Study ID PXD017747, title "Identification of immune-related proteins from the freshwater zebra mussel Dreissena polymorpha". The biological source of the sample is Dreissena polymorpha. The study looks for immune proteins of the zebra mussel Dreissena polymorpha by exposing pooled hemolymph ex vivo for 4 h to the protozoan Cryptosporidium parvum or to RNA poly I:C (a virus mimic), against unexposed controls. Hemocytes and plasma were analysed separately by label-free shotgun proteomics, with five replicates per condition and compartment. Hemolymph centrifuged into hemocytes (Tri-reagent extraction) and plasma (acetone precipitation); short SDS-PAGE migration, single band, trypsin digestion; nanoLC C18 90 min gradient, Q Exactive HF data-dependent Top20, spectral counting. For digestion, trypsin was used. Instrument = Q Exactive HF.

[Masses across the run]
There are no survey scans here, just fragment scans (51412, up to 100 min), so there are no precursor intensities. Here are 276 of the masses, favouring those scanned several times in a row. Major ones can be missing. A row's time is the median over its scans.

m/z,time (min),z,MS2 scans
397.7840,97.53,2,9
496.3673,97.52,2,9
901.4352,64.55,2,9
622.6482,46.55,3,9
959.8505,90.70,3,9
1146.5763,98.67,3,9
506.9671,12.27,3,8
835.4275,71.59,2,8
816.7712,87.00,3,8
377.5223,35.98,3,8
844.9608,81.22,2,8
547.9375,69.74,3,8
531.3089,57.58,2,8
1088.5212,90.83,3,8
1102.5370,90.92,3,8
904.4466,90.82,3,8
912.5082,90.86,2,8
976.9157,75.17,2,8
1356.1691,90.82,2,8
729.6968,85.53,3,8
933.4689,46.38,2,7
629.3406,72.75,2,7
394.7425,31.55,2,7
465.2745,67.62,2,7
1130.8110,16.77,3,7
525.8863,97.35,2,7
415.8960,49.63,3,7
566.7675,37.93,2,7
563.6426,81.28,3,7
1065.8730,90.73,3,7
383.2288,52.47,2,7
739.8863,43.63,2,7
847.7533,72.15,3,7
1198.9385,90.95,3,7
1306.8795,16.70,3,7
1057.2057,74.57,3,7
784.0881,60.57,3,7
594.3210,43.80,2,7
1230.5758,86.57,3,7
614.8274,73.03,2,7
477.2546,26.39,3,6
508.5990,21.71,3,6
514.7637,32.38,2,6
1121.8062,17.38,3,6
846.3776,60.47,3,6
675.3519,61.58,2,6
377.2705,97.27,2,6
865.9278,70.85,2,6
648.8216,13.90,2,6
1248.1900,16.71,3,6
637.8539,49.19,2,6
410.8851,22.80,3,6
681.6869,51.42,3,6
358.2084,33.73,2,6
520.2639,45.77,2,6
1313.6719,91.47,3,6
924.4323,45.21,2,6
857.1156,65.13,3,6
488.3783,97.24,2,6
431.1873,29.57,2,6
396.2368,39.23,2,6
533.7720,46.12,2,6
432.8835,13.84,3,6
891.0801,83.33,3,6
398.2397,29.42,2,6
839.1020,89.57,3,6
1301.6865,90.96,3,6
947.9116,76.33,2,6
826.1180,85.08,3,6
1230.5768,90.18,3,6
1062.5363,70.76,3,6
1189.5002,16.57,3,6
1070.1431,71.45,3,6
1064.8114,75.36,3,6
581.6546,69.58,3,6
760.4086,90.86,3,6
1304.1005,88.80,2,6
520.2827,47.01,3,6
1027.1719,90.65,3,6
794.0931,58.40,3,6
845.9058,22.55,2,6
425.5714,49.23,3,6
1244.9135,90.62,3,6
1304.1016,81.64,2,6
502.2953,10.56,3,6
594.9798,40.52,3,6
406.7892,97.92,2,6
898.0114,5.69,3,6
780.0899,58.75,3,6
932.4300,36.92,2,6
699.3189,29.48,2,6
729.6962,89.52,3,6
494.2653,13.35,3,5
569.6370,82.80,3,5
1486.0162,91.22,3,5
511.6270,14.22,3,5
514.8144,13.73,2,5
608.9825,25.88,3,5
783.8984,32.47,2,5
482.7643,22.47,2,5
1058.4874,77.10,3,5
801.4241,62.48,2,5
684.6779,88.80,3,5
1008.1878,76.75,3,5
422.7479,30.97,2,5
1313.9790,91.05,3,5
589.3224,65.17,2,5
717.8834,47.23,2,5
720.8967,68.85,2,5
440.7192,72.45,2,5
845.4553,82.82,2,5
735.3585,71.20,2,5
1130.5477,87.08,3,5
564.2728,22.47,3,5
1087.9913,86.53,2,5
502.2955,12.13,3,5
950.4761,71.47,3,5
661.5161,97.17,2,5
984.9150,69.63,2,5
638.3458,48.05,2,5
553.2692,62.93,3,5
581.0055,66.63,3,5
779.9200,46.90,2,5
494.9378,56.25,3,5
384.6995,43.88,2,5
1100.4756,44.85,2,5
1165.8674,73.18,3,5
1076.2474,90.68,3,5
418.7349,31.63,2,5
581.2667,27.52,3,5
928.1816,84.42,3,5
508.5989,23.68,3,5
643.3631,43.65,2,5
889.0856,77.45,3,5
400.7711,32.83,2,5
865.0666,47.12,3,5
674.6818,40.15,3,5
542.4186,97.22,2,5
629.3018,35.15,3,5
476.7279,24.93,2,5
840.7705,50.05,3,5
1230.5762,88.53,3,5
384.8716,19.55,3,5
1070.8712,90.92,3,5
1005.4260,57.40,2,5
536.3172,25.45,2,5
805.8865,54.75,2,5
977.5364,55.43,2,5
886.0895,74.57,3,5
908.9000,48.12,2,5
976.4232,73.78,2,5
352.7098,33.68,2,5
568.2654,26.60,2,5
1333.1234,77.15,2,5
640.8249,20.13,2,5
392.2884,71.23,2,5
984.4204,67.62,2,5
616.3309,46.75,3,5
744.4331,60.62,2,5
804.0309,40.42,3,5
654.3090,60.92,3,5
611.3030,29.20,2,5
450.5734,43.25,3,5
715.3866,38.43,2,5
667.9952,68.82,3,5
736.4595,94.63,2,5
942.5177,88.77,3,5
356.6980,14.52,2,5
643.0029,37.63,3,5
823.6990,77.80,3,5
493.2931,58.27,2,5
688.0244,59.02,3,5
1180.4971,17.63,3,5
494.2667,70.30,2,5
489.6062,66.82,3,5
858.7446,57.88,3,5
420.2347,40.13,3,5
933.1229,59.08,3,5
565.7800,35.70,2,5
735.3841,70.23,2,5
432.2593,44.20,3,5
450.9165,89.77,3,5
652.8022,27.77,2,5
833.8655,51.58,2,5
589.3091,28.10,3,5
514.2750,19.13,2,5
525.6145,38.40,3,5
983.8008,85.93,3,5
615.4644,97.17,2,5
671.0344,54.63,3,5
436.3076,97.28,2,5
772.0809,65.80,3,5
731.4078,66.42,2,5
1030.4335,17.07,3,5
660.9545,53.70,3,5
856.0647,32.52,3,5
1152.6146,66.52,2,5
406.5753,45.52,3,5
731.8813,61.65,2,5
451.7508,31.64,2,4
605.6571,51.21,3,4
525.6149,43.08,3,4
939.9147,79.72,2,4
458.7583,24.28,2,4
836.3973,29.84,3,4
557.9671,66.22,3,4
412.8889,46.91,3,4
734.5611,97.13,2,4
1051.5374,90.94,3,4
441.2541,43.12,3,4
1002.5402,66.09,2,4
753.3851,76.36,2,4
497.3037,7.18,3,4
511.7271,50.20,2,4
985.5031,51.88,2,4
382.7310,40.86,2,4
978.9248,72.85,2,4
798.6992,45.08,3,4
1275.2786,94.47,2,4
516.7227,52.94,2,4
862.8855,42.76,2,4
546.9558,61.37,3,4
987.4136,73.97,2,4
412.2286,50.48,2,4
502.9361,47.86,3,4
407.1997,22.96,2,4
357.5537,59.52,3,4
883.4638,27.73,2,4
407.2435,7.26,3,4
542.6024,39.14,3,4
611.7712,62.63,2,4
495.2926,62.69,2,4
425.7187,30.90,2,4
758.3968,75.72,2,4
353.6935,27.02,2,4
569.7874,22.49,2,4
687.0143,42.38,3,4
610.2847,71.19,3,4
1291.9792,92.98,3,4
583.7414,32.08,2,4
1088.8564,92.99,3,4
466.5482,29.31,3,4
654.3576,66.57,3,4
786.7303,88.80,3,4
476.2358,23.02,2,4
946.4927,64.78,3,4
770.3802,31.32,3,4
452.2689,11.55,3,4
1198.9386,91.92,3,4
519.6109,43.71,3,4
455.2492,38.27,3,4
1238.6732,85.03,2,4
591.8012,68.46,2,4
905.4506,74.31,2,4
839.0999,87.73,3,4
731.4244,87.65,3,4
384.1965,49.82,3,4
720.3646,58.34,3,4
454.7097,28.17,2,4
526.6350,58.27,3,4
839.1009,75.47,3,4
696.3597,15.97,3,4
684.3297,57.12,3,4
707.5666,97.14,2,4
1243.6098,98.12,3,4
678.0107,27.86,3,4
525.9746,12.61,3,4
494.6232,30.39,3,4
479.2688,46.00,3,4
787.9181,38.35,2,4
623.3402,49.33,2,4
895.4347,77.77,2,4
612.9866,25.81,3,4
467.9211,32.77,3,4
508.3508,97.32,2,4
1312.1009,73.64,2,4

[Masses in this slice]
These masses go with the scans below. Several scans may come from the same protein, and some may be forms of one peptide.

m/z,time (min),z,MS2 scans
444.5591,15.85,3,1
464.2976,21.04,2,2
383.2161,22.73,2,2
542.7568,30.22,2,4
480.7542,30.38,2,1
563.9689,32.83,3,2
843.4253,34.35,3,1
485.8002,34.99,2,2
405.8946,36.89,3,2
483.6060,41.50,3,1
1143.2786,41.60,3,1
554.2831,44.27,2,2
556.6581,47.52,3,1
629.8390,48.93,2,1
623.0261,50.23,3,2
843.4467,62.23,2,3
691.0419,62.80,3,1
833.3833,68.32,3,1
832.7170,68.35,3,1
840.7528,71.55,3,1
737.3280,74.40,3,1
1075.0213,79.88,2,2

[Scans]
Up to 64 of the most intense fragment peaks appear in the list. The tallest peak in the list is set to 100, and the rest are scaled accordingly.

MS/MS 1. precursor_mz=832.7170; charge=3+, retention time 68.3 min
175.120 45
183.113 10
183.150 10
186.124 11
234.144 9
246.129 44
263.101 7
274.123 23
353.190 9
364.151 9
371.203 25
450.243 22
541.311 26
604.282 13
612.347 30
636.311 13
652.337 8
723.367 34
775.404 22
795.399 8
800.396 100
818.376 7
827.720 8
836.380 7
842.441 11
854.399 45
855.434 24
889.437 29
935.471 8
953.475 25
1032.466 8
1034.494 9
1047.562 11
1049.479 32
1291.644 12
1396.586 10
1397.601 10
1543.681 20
Fragment annotation: 234.144 y2, 371.203 y3, 541.311 y5, 612.347 y6, 775.404 y7, 889.437 y8, 1049.479 y9, 1396.586 y12, 1543.681 y13, 652.337 b6, 723.367 b7, 854.399 b8, 953.475 b9, 353.190 y3-H2O, 1032.466 y9-NH3, 935.471 b9-H2O, 186.124 int GK, 263.101 int FD, 364.151 int FDT, 1397.601 y12 iso1
Interpretation: TGKTTYAMVFDTMC[Carbamidomethyl]NYAGLHSK [almost certain]
Protein: Transglutaminase-like domain-containing protein (DPMN_165243, A0A9D4EVQ6)

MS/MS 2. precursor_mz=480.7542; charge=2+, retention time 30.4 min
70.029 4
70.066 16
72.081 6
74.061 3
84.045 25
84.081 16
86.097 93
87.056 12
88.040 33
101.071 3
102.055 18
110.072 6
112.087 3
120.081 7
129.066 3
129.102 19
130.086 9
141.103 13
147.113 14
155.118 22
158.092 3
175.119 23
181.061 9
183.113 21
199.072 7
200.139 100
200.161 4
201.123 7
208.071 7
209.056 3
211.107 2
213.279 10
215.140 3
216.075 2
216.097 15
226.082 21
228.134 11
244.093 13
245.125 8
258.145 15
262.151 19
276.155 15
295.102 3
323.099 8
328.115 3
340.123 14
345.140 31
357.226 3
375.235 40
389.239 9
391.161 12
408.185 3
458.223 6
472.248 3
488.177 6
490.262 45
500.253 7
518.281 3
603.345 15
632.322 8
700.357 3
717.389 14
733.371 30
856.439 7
Fragment annotation: 147.113 y1, 276.155 y2, 389.239 y3, 518.281 y4, 632.322 y5, 733.371 y6, 228.134 b2, 129.102 y1-H2O, 130.086 y1-NH3, 258.145 y2-H2O, 211.107 b2-NH3, 87.056 a1, 200.139 a2, 345.140 int TNE, 458.223 int ITNE, 74.061 immonium T, 84.045 immonium E-H2O, 84.081 immonium K-NH3, 86.097 immonium L/I, 102.055 immonium E
Interpretation: NITNEIEK [highly likely]
Protein: Transglutaminase-like domain-containing protein (DPMN_165243, A0A9D4EVQ6)

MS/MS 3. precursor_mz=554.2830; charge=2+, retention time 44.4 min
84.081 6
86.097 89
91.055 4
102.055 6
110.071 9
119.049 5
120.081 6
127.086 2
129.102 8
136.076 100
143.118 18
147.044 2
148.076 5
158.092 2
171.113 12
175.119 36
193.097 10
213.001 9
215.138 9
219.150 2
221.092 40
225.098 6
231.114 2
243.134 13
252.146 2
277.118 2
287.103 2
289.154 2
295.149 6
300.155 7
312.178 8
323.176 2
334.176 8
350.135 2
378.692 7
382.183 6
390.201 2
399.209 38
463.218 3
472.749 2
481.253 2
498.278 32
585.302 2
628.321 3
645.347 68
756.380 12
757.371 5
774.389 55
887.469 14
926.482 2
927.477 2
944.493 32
Fragment annotation: 175.119 y1, 312.178 y2, 399.209 y3, 498.278 y4, 645.347 y5, 323.176 y5²⁺, 774.389 y6, 887.469 y7, 944.493 y8, 472.749 y8²⁺, 221.092 b2, 334.176 b3, 463.218 b4, 158.092 y1-NH3, 295.149 y2-NH3, 382.183 y3-NH3, 481.253 y4-NH3, 628.321 y5-NH3, 756.380 y6-H2O, 378.692 y6-H2O²⁺, 926.482 y8-H2O, 193.097 a2, 143.118 int GL-CO, 171.113 int GL, 215.138 int LE-CO, 225.098 int SH, 243.134 int LE, 277.118 int EF, 300.155 int GLE, 390.201 int LEF, 86.097 immonium L/I, 102.055 immonium E, 110.071 immonium H, 120.081 immonium F, 136.076 immonium Y
Interpretation: YGLEFVSHR [almost certain]
Protein: Transglutaminase-like domain-containing protein (DPMN_165243, A0A9D4EVQ6)

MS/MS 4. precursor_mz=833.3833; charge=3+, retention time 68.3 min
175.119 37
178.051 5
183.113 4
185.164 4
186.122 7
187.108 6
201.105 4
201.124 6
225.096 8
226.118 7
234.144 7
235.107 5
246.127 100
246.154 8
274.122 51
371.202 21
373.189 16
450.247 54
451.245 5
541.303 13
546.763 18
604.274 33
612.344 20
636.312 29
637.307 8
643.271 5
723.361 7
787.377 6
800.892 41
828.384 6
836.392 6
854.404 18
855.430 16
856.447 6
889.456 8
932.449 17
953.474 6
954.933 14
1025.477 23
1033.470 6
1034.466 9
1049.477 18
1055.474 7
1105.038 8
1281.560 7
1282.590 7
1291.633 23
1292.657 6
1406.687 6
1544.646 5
Fragment annotation: 234.144 y2, 371.202 y3, 541.303 y5, 612.344 y6, 889.456 y8, 1049.477 y9, 1281.560 y11, 723.361 b7, 854.404 b8, 953.474 b9, 836.392 b8-H2O
Interpretation: TGKTTYAMVFDTMC[Carbamidomethyl]NYAGLHSK picked at isotope +2 [highly likely]
Protein: Transglutaminase-like domain-containing protein (DPMN_165243, A0A9D4EVQ6)

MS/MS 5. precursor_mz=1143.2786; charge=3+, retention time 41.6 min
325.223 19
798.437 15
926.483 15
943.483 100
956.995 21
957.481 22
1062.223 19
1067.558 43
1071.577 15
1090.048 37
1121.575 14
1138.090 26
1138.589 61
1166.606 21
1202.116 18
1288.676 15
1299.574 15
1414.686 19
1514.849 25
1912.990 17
Fragment annotation: 943.483 y8, 1071.577 y9, 1912.990 y17, 956.995 y17²⁺, 1138.090 y21²⁺, 1166.606 y22²⁺, 1202.116 y23²⁺, 1067.558 y30³⁺, 1514.849 b15, 325.223 int PVK, 1138.589 y21²⁺ iso1
Interpretation: LIPVKTEKDAGPPPAPQTATSQQKPSLENIDR picked at isotope +1 [about even]
Protein: Transglutaminase-like domain-containing protein (DPMN_165243, A0A9D4EVQ6), if the peptide is right

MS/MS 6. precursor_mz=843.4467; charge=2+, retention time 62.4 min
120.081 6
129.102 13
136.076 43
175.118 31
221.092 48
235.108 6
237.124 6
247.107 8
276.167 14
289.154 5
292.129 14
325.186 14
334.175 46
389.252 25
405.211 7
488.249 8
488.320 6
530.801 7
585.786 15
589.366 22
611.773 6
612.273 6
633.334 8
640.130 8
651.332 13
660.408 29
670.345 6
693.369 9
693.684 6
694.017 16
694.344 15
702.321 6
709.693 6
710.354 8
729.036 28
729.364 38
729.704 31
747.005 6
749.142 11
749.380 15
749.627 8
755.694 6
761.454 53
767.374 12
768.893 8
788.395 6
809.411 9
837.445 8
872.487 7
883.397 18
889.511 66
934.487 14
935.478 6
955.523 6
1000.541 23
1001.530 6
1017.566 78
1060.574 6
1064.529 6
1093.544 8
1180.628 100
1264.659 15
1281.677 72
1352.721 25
Fragment annotation: 175.118 y1, 276.167 y2, 389.252 y3, 488.320 y4, 589.366 y5, 660.408 y6, 761.454 y7, 889.511 y8, 1017.566 y9, 1180.628 y10, 1281.677 y11, 1352.721 y12, 221.092 b2, 334.175 b3, 405.211 b4, 872.487 y8-NH3, 1000.541 y9-NH3, 1264.659 y11-NH3, 488.249 b5-H2O, 292.129 int YQ, 136.076 immonium Y
Interpretation: YGLATYQQTATVLTR [almost certain]
Protein: Transglutaminase-like domain-containing protein (DPMN_165243, A0A9D4EVQ6)

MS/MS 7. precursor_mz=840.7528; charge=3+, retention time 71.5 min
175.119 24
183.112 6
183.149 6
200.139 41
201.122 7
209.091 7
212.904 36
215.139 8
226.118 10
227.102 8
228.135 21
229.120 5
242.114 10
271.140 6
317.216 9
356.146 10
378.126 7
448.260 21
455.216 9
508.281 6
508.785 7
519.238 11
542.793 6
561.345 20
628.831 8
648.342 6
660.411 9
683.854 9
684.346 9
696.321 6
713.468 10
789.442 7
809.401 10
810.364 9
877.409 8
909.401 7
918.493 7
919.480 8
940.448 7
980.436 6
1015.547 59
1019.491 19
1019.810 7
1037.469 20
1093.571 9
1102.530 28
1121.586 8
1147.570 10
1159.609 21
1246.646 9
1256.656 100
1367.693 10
Fragment annotation: 317.216 y3, 448.260 y4, 561.345 y5, 660.411 y6, 789.442 y7, 918.493 y8, 1015.547 y9, 508.281 y9²⁺, 1159.609 y11, 1256.656 y12, 628.831 y12²⁺, 228.135 b2, 980.436 b8, 1037.469 b9, 519.238 b9²⁺, 1102.530 b20²⁺, 542.793 y10-H2O²⁺, 1367.693 y13-NH3, 683.854 y13-H2O²⁺, 684.346 y13-NH3²⁺, 200.139 a2, 201.122 int EV-CO, 209.091 int PE-H2O, 226.118 int QP, 227.102 int PE, 229.120 int EV, 242.114 int PGS, 271.140 int NGV, 356.146 int PEE, 455.216 int PEEV, 508.785 y9²⁺ iso1
Interpretation: NLKEM[Oxidation]SFNGVQPGSPEEVLMGLK [almost certain]
Protein: Transglutaminase-like domain-containing protein (DPMN_165243, A0A9D4EVQ6)

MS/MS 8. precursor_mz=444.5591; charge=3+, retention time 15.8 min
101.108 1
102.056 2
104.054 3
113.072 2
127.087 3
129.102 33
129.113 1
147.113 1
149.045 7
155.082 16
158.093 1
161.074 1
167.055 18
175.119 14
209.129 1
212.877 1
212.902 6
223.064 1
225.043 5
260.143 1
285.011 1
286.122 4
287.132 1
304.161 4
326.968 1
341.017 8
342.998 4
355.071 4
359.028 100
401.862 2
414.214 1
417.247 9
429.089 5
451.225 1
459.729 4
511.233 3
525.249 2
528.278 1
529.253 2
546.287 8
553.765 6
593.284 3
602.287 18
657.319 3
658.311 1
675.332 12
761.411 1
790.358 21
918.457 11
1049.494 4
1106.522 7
Fragment annotation: 175.119 y1, 304.161 y2, 417.247 y3, 209.129 y3²⁺, 546.287 y4, 675.332 y5, 790.358 y6, 918.457 y7, 459.729 y7²⁺, 1049.494 y8, 525.249 y8²⁺, 1106.522 y9, 553.765 y9²⁺, 602.287 y10²⁺, 401.862 y10³⁺, 414.214 b4, 158.093 y1-NH3, 287.132 y2-NH3, 528.278 y4-H2O, 529.253 y4-NH3, 657.319 y5-H2O, 658.311 y5-NH3, 451.225 y7-NH3²⁺, 593.284 y10-H2O²⁺, 101.108 a1, 286.122 int PGM, 102.056 immonium E, 104.054 immonium M, 129.113 immonium R
Interpretation: KPGMKDEELER [almost certain]
Protein: Transglutaminase-like domain-containing protein (DPMN_165243, A0A9D4EVQ6)

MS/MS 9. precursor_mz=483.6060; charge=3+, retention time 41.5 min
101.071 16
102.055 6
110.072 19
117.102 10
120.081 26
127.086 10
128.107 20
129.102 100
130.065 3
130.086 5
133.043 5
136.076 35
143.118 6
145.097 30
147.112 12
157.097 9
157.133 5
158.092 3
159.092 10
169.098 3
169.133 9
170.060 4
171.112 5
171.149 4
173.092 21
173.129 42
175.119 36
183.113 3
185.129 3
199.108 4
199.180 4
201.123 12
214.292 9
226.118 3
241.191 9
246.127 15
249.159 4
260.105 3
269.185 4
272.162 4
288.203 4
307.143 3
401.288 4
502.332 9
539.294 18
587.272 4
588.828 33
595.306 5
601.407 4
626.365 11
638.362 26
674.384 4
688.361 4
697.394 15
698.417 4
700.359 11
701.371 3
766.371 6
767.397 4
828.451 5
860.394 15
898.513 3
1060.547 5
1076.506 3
Fragment annotation: 175.119 y1, 288.203 y2, 539.294 y9²⁺, 588.828 y10²⁺, 638.362 y11²⁺, 173.092 b2, 272.162 b3, 158.092 y1-NH3, 626.365 y5-H2O, 1060.547 y9-NH3, 145.097 a2, 102.055 immonium E, 136.076 immonium Y
Interpretation: TAVVYGRGEINIR picked at isotope +1 [more likely than not]
Protein: Transglutaminase-like domain-containing protein (DPMN_165243, A0A9D4EVQ6), if the peptide is right

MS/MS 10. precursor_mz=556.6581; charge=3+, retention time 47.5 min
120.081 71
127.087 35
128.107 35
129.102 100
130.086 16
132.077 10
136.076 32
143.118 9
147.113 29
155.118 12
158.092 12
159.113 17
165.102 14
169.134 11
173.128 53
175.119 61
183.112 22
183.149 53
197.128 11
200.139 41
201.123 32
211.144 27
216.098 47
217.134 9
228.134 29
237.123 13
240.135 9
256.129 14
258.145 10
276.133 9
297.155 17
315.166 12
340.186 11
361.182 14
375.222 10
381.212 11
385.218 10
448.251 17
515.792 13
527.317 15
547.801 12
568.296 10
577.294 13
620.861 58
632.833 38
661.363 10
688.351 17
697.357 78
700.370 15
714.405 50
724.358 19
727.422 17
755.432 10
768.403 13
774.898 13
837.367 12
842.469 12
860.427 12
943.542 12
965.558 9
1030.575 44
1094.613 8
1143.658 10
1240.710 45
Fragment annotation: 147.113 y1, 375.222 y3, 714.405 y6, 943.542 y8, 1030.575 y9, 515.792 y9²⁺, 1143.658 y10, 1240.710 y11, 620.861 y11²⁺, 201.123 b2, 315.166 b3, 129.102 y1-H2O, 130.086 y1-NH3, 258.145 y2-H2O, 183.112 b2-H2O, 297.155 b3-H2O, 173.128 a2, 340.186 int PIE, 527.317 int PISTK, 568.296 int PIEVE
Interpretation: VTNIPISTKPIEVEK [almost certain]
Protein: Transglutaminase-like domain-containing protein (DPMN_165243, A0A9D4EVQ6)

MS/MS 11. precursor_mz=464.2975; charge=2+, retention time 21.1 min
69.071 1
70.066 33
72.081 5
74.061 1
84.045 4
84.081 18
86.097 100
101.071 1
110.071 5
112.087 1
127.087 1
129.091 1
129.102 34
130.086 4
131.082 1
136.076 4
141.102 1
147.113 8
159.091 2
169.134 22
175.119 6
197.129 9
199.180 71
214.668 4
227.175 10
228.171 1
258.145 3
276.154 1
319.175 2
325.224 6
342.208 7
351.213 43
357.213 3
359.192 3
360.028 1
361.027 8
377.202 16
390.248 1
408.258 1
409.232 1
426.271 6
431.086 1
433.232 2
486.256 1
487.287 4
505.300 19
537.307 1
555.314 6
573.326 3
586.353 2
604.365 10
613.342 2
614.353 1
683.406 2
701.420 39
Fragment annotation: 147.113 y1, 276.154 y2, 377.202 y3, 505.300 y4, 604.365 y5, 701.420 y6, 351.213 y6²⁺, 227.175 b2, 129.102 y1-H2O, 130.086 y1-NH3, 258.145 y2-H2O, 359.192 y3-H2O, 487.287 y4-H2O, 586.353 y5-H2O, 683.406 y6-H2O, 342.208 y6-H2O²⁺, 199.180 a2, 169.134 int PV-CO, 197.129 int PV, 228.171 int VK, 325.224 int PVK, 426.271 int PVKT, 555.314 int PVKTE, 70.066 immonium P, 72.081 immonium V, 74.061 immonium T, 84.045 immonium E-H2O, 84.081 immonium K-NH3, 86.097 immonium L/I
Interpretation: LIPVKTEK [almost certain]
Protein: Transglutaminase-like domain-containing protein (DPMN_165243, A0A9D4EVQ6)

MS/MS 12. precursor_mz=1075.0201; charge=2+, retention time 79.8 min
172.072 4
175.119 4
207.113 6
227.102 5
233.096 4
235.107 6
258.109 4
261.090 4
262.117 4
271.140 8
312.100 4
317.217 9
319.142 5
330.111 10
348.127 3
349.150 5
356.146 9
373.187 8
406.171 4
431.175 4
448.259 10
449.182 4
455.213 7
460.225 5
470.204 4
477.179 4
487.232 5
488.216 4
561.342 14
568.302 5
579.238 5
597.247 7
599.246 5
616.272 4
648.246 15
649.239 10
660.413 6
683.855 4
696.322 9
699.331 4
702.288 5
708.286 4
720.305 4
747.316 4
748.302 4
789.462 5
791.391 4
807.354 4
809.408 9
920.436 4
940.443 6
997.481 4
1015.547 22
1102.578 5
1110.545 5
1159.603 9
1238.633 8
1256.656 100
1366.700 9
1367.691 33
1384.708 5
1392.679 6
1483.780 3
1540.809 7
Compared with scan 7, this peptide measures about 371.21 Da lighter. Shared peaks include that scan's y3, y4, y5, y6, y9, y11 and y12.
Fragment annotation: 317.217 y3, 448.259 y4, 561.342 y5, 660.413 y6, 789.462 y7, 1015.547 y9, 1102.578 y10, 1159.603 y11, 1256.656 y12, 1384.708 y13, 1483.780 y14, 1540.809 y15, 261.090 b2, 1238.633 y12-H2O, 1366.700 y13-H2O, 1367.691 y13-NH3, 683.855 y13-H2O²⁺, 330.111 b3-H2O, 477.179 b4-H2O, 648.246 b6-H2O, 747.316 b7-H2O, 748.302 b7-NH3, 233.096 a2, 172.072 int NG, 207.113 int SF-CO, 227.102 int PE, 235.107 int SF, 262.117 int FN, 271.140 int NGV, 319.142 int FNG, 349.150 int SFN, 356.146 int PEE, 406.171 int SFNG, 455.213 int PEEV, 597.247 int PGSPEE
Interpretation: EMSFNGVQPGSPEEVLMGLK [almost certain]
Protein: Transglutaminase-like domain-containing protein (DPMN_165243, A0A9D4EVQ6)

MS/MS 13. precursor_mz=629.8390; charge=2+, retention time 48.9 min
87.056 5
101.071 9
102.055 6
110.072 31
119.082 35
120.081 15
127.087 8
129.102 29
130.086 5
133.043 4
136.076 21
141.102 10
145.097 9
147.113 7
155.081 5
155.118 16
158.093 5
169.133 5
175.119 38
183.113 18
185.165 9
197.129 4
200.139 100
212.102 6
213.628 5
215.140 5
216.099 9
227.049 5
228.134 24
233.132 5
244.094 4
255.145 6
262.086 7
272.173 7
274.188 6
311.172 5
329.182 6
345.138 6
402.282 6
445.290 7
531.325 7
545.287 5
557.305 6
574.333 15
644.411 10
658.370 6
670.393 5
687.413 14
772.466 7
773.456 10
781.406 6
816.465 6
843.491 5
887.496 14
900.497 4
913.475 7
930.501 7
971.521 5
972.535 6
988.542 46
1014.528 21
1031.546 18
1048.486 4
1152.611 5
Relative to scan 2, this peptide measures about 298.17 Da heavier. Recurring here: scan 2's b2. Moved by the same mass: scan 2's y1 to 445.290 (y3 here), y2 to 574.333 (y4 here), y3 to 687.413 (y5 here), y4 to 816.465 (y6 here), y5 to 930.501 (y7 here).
Fragment annotation: 175.119 y1, 274.188 y2, 445.290 y3, 574.333 y4, 687.413 y5, 816.465 y6, 930.501 y7, 1031.546 y8, 228.134 b2, 329.182 b3, 158.093 y1-NH3, 557.305 y4-NH3, 670.393 y5-NH3, 913.475 y7-NH3, 1014.528 y8-NH3, 311.172 b3-H2O, 87.056 a1, 200.139 a2, 345.138 int TNE, 102.055 immonium E
Interpretation: NITNEIEK[Carbamyl]VR [highly likely]
Protein: Transglutaminase-like domain-containing protein (DPMN_165243, A0A9D4EVQ6)

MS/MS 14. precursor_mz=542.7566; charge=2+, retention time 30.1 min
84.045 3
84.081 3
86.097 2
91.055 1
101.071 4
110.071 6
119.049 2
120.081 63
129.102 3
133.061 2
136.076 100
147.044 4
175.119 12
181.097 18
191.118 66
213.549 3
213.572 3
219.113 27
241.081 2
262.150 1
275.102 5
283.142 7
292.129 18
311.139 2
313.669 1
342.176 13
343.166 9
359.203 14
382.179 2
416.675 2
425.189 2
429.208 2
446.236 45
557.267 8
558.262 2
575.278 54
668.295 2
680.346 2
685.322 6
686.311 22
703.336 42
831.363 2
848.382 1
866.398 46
Fragment annotation: 175.119 y1, 262.150 y2, 359.203 y3, 446.236 y4, 575.278 y5, 703.336 y6, 866.398 y7, 219.113 b2, 382.179 b3, 342.176 y3-NH3, 429.208 y4-NH3, 557.267 y5-H2O, 685.322 y6-H2O, 686.311 y6-NH3, 343.166 y6-H2O²⁺, 848.382 y7-H2O, 425.189 y7-NH3²⁺, 191.118 a2, 283.142 int FY-CO, 292.129 int YQ, 311.139 int FY, 84.045 immonium E-H2O, 101.071 immonium Q, 120.081 immonium F, 136.076 immonium Y
Interpretation: AFYQESPSR [almost certain]
Protein: Transglutaminase-like domain-containing protein (DPMN_165243, A0A9D4EVQ6)

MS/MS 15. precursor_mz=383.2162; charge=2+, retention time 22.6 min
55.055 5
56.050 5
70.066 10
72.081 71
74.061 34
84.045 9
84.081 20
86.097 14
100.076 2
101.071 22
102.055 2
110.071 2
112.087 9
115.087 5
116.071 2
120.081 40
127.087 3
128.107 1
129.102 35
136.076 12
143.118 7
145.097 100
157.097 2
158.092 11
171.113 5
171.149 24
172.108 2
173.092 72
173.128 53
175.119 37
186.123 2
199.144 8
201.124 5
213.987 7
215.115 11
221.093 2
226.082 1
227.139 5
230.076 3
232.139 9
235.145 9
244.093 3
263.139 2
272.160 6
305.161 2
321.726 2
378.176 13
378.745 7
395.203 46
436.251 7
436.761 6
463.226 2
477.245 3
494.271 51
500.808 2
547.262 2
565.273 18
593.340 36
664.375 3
Fragment annotation: 175.119 y1, 232.139 y2, 395.203 y3, 494.271 y4, 593.340 y5, 664.375 y6, 173.092 b2, 272.160 b3, 158.092 y1-NH3, 215.115 y2-NH3, 378.176 y3-NH3, 477.245 y4-NH3, 74.061 a1, 145.097 a2, 143.118 int AV-CO, 171.113 int AV, 171.149 int VV-CO, 199.144 int VV, 221.093 int YG, 235.145 int VY-CO, 263.139 int VY, 72.081 immonium V, 112.087 immonium R-NH3, 136.076 immonium Y
Interpretation: TAVVYGR [almost certain]
Protein: Transglutaminase-like domain-containing protein (DPMN_165243, A0A9D4EVQ6)

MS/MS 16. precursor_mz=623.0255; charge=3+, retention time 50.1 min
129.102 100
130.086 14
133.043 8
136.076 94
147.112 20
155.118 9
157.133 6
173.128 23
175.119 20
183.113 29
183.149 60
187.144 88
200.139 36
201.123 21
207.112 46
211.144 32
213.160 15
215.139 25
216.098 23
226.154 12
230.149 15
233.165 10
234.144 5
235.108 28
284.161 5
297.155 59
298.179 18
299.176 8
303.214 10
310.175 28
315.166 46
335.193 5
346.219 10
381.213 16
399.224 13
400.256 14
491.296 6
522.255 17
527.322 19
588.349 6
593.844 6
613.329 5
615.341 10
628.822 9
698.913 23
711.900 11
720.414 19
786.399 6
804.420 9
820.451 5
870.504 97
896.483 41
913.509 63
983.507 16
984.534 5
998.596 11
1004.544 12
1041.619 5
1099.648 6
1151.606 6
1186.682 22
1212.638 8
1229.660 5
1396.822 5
Fragment annotation: no assignments
Interpretation: unknown

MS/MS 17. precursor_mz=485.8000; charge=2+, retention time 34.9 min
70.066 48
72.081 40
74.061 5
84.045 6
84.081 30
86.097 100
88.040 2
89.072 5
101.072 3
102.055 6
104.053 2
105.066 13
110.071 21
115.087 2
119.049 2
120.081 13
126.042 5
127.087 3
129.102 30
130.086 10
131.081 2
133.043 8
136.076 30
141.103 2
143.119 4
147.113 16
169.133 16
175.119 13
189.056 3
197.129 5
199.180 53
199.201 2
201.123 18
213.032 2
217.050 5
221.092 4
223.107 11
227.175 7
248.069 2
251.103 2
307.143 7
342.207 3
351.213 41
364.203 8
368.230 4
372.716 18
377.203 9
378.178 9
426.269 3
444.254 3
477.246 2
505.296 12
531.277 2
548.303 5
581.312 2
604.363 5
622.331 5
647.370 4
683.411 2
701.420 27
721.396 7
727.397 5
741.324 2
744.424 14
Compared with scan 11, the neutral mass is about 43.00 Da heavier. The peaks in common include scan 11's b2, y1 and y3. Moved by the same mass, divided by the ion's charge: that scan's y4 to 548.303, y5 to 647.370, y6 to 744.424, y6²⁺ to 372.716.
Fragment annotation: 147.113 y1, 377.203 y3, 548.303 y4, 647.370 y5, 744.424 y6, 372.716 y6²⁺, 227.175 b2, 129.102 y1-H2O, 130.086 y1-NH3, 531.277 y4-NH3, 727.397 y6-NH3, 364.203 y6-NH3²⁺, 199.180 a2, 169.133 int PV-CO, 197.129 int PV, 368.230 int PVK[Carbamyl], 70.066 immonium P, 72.081 immonium V, 74.061 immonium T, 84.045 immonium E-H2O, 84.081 immonium K-NH3, 86.097 immonium L/I, 102.055 immonium E
Interpretation: LIPVK[Carbamyl]TEK [highly likely]
Protein: Transglutaminase-like domain-containing protein (DPMN_165243, A0A9D4EVQ6)

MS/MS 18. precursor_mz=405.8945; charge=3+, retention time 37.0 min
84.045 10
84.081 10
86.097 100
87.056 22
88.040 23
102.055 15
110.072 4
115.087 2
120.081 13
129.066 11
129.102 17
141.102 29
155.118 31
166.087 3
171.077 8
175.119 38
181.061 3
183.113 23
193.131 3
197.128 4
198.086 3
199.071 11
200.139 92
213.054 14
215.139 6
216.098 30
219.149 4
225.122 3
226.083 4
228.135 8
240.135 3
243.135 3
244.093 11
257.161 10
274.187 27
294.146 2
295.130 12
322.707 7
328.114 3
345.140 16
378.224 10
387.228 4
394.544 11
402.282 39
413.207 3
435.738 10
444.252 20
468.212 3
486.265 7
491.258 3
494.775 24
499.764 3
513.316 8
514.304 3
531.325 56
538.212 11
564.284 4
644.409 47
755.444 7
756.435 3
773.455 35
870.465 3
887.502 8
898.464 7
Compared with scan 13, this peptide measures about 43.00 Da lighter. Recurring here: that scan's b2, y1 and y2. Moved by the same mass: scan 13's y3 to 402.282, y4 to 531.325, y5 to 644.409, y6 to 773.455, y7 to 887.502.
Fragment annotation: 175.119 y1, 274.187 y2, 402.282 y3, 531.325 y4, 644.409 y5, 322.707 y5²⁺, 773.455 y6, 387.228 y6²⁺, 887.502 y7, 444.252 y7²⁺, 494.775 y8²⁺, 228.135 b2, 257.161 y2-NH3, 193.131 y3-NH3²⁺, 513.316 y4-H2O, 514.304 y4-NH3, 755.444 y6-H2O, 756.435 y6-NH3, 378.224 y6-H2O²⁺, 870.465 y7-NH3, 435.738 y7-NH3²⁺, 486.265 y8-NH3²⁺, 87.056 a1, 200.139 a2, 197.128 int IT-H2O, 198.086 int TN-H2O, 215.139 int IT, 216.098 int TN, 225.122 int EI-H2O, 226.083 int NE-H2O, 243.135 int EI, 244.093 int NE, 345.140 int TNE, 84.045 immonium E-H2O, 84.081 immonium K-NH3, 86.097 immonium L/I, 102.055 immonium E
Interpretation: NITNEIEKVR [almost certain]
Protein: Transglutaminase-like domain-containing protein (DPMN_165243, A0A9D4EVQ6)

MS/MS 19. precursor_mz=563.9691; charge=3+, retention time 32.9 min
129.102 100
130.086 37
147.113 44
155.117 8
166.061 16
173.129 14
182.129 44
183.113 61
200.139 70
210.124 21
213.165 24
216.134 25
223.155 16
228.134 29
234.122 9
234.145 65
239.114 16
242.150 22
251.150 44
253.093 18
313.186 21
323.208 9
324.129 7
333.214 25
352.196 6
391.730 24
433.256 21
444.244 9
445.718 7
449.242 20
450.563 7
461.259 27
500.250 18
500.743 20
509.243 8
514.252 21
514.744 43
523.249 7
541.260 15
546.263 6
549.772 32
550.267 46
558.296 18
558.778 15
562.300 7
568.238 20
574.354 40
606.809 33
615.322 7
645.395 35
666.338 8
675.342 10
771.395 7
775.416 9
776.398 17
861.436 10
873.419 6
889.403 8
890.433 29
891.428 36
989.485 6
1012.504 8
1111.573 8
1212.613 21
Fragment annotation: 147.113 y1, 234.145 y2, 333.214 y3, 574.354 y5, 645.395 y6, 391.730 y7²⁺, 449.242 y8²⁺, 1012.504 y9, 1111.573 y10, 1212.613 y11, 606.809 y11²⁺, 675.342 y12²⁺, 450.563 y12³⁺, 228.134 b2, 558.778 b10²⁺, 615.322 b11²⁺, 129.102 y1-H2O, 130.086 y1-NH3, 216.134 y2-H2O, 444.244 y4-NH3, 666.338 y12-H2O²⁺, 210.124 b2-H2O, 323.208 b3-H2O, 562.300 b5-NH3, 775.416 b7-H2O, 776.398 b7-NH3, 890.433 b8-H2O, 891.428 b8-NH3, 445.718 b8-H2O²⁺, 514.252 b9-H2O²⁺, 514.744 b9-NH3²⁺, 549.772 b10-H2O²⁺, 550.267 b10-NH3²⁺, 200.139 a2, 558.296 precursor-NH3³⁺, 223.155 int LH-CO, 239.114 int HT, 242.150 int IQ, 251.150 int LH, 253.093 int DH, 313.186 int AIQ, 324.129 int DHA, 352.196 int LHT
Interpretation: QVLHTVDDHAIQVSK [almost certain]
Protein: Transglutaminase-like domain-containing protein (DPMN_165243, A0A9D4EVQ6)

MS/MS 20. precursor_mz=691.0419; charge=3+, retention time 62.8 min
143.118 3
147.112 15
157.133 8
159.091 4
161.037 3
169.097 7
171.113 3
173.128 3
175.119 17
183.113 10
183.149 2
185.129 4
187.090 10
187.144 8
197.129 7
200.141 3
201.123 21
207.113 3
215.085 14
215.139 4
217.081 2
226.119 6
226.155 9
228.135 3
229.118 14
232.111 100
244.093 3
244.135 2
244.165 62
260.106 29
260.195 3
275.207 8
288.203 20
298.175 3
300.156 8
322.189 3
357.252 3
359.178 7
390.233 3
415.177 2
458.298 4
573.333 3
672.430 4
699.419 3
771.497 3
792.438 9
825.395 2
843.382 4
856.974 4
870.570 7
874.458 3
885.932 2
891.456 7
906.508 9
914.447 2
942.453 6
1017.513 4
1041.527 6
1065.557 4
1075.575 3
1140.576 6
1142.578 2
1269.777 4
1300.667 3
Fragment annotation: 147.112 y1, 244.165 y2, 357.252 y3, 458.298 y4, 672.430 y6, 771.497 y7, 870.570 y8, 1269.777 y12, 699.419 y13²⁺, 856.974 y16²⁺, 906.508 y17²⁺, 260.106 b2, 359.178 b3, 226.155 y2-H2O, 232.111 a2, 173.128 int VT-CO, 183.113 int VT-H2O, 187.144 int TI-CO, 197.129 int TI-H2O, 201.123 int VT, 215.139 int TI, 229.118 int VE, 244.093 int DQ, 300.156 int VEA
Interpretation: C[Carbamidomethyl]VVEADQGDKVVVTITLPK [almost certain]
Protein: Transglutaminase-like domain-containing protein (DPMN_165243, A0A9D4EVQ6)

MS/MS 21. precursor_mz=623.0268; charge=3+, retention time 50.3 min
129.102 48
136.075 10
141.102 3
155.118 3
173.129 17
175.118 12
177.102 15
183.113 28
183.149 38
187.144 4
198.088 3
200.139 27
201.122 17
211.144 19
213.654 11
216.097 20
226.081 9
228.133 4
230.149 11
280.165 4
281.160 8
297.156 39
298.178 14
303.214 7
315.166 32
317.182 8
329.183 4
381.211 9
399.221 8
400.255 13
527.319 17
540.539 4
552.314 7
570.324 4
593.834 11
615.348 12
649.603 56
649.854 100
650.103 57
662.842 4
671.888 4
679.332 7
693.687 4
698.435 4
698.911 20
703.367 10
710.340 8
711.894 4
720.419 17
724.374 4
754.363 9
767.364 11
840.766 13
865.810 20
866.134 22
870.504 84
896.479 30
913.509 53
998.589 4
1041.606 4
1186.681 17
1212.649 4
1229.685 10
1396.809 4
Fragment annotation: 175.118 y1, 703.367 y5, 913.509 y7, 1041.606 y8, 1229.685 y10, 615.348 y10²⁺, 671.888 y11²⁺, 720.419 y12²⁺, 201.122 b2, 315.166 b3, 896.479 y7-NH3, 1212.649 y10-NH3, 711.894 y12-NH3²⁺, 183.113 b2-H2O, 297.156 b3-H2O, 173.129 a2, 280.165 int PIS-H2O, 298.178 int PIS, 317.182 int STK, 329.183 int TNI, 399.221 int PIST, 527.319 int PISTK
Interpretation: VTNIPISTKPIEVEK[Carbamyl]R [less likely]; VTNIPISTK[Carbamyl]PIEVEKR [less likely]
Protein: Transglutaminase-like domain-containing protein (DPMN_165243, A0A9D4EVQ6), if the peptide is right

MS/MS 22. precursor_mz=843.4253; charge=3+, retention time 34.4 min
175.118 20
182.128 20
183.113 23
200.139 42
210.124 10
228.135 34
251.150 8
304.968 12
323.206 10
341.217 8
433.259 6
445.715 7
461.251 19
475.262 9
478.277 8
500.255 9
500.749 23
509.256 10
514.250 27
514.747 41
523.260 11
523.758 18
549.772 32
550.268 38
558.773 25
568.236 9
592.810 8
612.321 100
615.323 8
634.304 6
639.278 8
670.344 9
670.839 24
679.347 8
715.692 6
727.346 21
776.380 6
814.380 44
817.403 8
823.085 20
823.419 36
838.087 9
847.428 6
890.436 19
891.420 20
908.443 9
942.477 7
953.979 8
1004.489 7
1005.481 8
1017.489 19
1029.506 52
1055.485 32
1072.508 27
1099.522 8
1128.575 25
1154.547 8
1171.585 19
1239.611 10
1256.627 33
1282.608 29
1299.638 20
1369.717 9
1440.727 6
Compared with scan 19, the neutral mass is about 838.37 Da heavier. Recurring here: scan 19's b2, b10²⁺ and b11²⁺. Moved by the same mass: that scan's y2 to 1072.508 (y9 here), y3 to 1171.585 (y10 here).
Fragment annotation: 175.118 y1, 475.262 y4, 612.321 y5, 727.346 y6, 814.380 y7, 1072.508 y9, 1171.585 y10, 1299.638 y11, 228.135 b2, 341.217 b3, 478.277 b4, 908.443 b8, 523.260 b9²⁺, 558.773 b10²⁺, 615.323 b11²⁺, 679.347 b12²⁺, 1055.485 y9-NH3, 1154.547 y10-NH3, 1282.608 y11-NH3, 1017.489 y18-NH3²⁺, 210.124 b2-H2O, 323.206 b3-H2O, 461.251 b4-NH3, 776.380 b7-NH3, 890.436 b8-H2O, 891.420 b8-NH3, 445.715 b8-H2O²⁺, 514.250 b9-H2O²⁺, 514.747 b9-NH3²⁺, 1099.522 b10-NH3, 549.772 b10-H2O²⁺, 550.268 b10-NH3²⁺, 670.344 b12-H2O²⁺, 670.839 b12-NH3²⁺, 200.139 a2, 251.150 int LH
Interpretation: QVLHTVDDHAIQVSK[Carbamyl]SDHSNVR [more likely than not]
Protein: Transglutaminase-like domain-containing protein (DPMN_165243, A0A9D4EVQ6), if the peptide is right

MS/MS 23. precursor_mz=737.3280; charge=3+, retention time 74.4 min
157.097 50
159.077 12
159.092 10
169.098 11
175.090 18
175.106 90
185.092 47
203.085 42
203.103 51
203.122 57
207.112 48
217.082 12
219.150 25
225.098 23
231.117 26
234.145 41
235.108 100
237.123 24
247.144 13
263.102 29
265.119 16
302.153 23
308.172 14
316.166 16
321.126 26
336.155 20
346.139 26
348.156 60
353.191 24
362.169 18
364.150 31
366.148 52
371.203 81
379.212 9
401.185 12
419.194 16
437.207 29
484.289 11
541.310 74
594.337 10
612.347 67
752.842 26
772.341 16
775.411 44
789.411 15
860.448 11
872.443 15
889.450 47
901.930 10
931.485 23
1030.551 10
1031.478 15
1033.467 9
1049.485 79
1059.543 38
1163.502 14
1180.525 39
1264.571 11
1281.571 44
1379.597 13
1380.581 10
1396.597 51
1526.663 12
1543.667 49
Against scan 1, the neutral mass is about 286.17 Da lighter. Recurring here: that scan's y3, y5, y6, y7, y8, y9, y12 and y13. Moved by the same mass: that scan's b7 to 437.207 (b4 here).
Fragment annotation: 234.145 y2, 371.203 y3, 484.289 y4, 541.310 y5, 612.347 y6, 775.411 y7, 889.450 y8, 1049.485 y9, 1180.525 y10, 1281.571 y11, 1396.597 y12, 1543.667 y13, 772.341 y13²⁺, 203.103 b2, 437.207 b4, 353.191 y3-H2O, 594.337 y6-H2O, 1031.478 y9-H2O, 1163.502 y10-NH3, 185.092 b2-H2O, 348.156 b3-H2O, 419.194 b4-H2O, 175.106 a2, 175.090 int AM-CO, 203.085 int AM, 203.122 int MV-CO, 207.112 int YA-CO, 217.082 int DT, 219.150 int VF-CO, 225.098 int HS, 231.117 int MV, 235.108 int YA, 237.123 int TY-CO, 247.144 int VF, 263.102 int FD, 265.119 int TY, 302.153 int AMV, 308.172 int GLH, 336.155 int TYA, 346.139 int FDT-H2O, 362.169 int VFD, 364.150 int FDT, 366.148 int YAM, 379.212 int AGLH
Interpretation: TTYAMVFDTMC[Carbamidomethyl]NYAGLHSK [almost certain]
Protein: Transglutaminase-like domain-containing protein (DPMN_165243, A0A9D4EVQ6)

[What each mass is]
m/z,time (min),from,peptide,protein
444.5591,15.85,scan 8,KPGMKDEELER,Transglutaminase-like domain-containing protein (A0A9D4EVQ6)
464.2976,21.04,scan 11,LIPVKTEK,Transglutaminase-like domain-containing protein (A0A9D4EVQ6)
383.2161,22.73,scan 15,TAVVYGR,Transglutaminase-like domain-containing protein (A0A9D4EVQ6)
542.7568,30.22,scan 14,AFYQESPSR,Transglutaminase-like domain-containing protein (A0A9D4EVQ6)
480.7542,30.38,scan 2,NITNEIEK,Transglutaminase-like domain-containing protein (A0A9D4EVQ6)
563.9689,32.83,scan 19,QVLHTVDDHAIQVSK,Transglutaminase-like domain-containing protein (A0A9D4EVQ6)
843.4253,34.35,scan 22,QVLHTVDDHAIQVSK[Carbamyl]SDHSNVR (uncertain),"Transglutaminase-like domain-containing protein (A0A9D4EVQ6), if the peptide is right"
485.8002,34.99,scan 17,LIPVK[Carbamyl]TEK,Transglutaminase-like domain-containing protein (A0A9D4EVQ6)
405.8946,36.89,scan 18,NITNEIEKVR,Transglutaminase-like domain-containing protein (A0A9D4EVQ6)
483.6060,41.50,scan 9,TAVVYGRGEINIR picked at isotope +1 (uncertain),"Transglutaminase-like domain-containing protein (A0A9D4EVQ6), if the peptide is right"
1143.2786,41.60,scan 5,LIPVKTEKDAGPPPAPQTATSQQKPSLENIDR picked at isotope +1 (uncertain),"Transglutaminase-like domain-containing protein (A0A9D4EVQ6), if the peptide is right"
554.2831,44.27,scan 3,YGLEFVSHR,Transglutaminase-like domain-containing protein (A0A9D4EVQ6)
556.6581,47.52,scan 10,VTNIPISTKPIEVEK,Transglutaminase-like domain-containing protein (A0A9D4EVQ6)
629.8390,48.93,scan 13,NITNEIEK[Carbamyl]VR,Transglutaminase-like domain-containing protein (A0A9D4EVQ6)
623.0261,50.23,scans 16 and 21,VTNIPISTKPIEVEK[Carbamyl]R (only a guess),"Transglutaminase-like domain-containing protein (A0A9D4EVQ6), if the peptide is right"
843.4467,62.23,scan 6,YGLATYQQTATVLTR,Transglutaminase-like domain-containing protein (A0A9D4EVQ6)
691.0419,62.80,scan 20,C[Carbamidomethyl]VVEADQGDKVVVTITLPK,Transglutaminase-like domain-containing protein (A0A9D4EVQ6)
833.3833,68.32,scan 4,TGKTTYAMVFDTMC[Carbamidomethyl]NYAGLHSK picked at isotope +2,Transglutaminase-like domain-containing protein (A0A9D4EVQ6)
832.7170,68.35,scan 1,TGKTTYAMVFDTMC[Carbamidomethyl]NYAGLHSK,Transglutaminase-like domain-containing protein (A0A9D4EVQ6)
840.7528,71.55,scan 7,NLKEM[Oxidation]SFNGVQPGSPEEVLMGLK,Transglutaminase-like domain-containing protein (A0A9D4EVQ6)
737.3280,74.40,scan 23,TTYAMVFDTMC[Carbamidomethyl]NYAGLHSK,Transglutaminase-like domain-containing protein (A0A9D4EVQ6)
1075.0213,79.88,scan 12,EMSFNGVQPGSPEEVLMGLK,Transglutaminase-like domain-containing protein (A0A9D4EVQ6)

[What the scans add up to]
- Scans 1, 2, 3, 4, 6, 7, 8, 10, 11, 12, 13, 14, 15, 17, 18, 19, 20 and 23: 15 peptides of Transglutaminase-like domain-containing protein (DPMN_165243, A0A9D4EVQ6). These scans cover residues 407-436, 475-483, 580-594, 610-617, 642-656, 674-683, 693-737, 846-861 and 978-992 of its 1299 residues. Scans 5, 9, 21 and 22 may belong here too.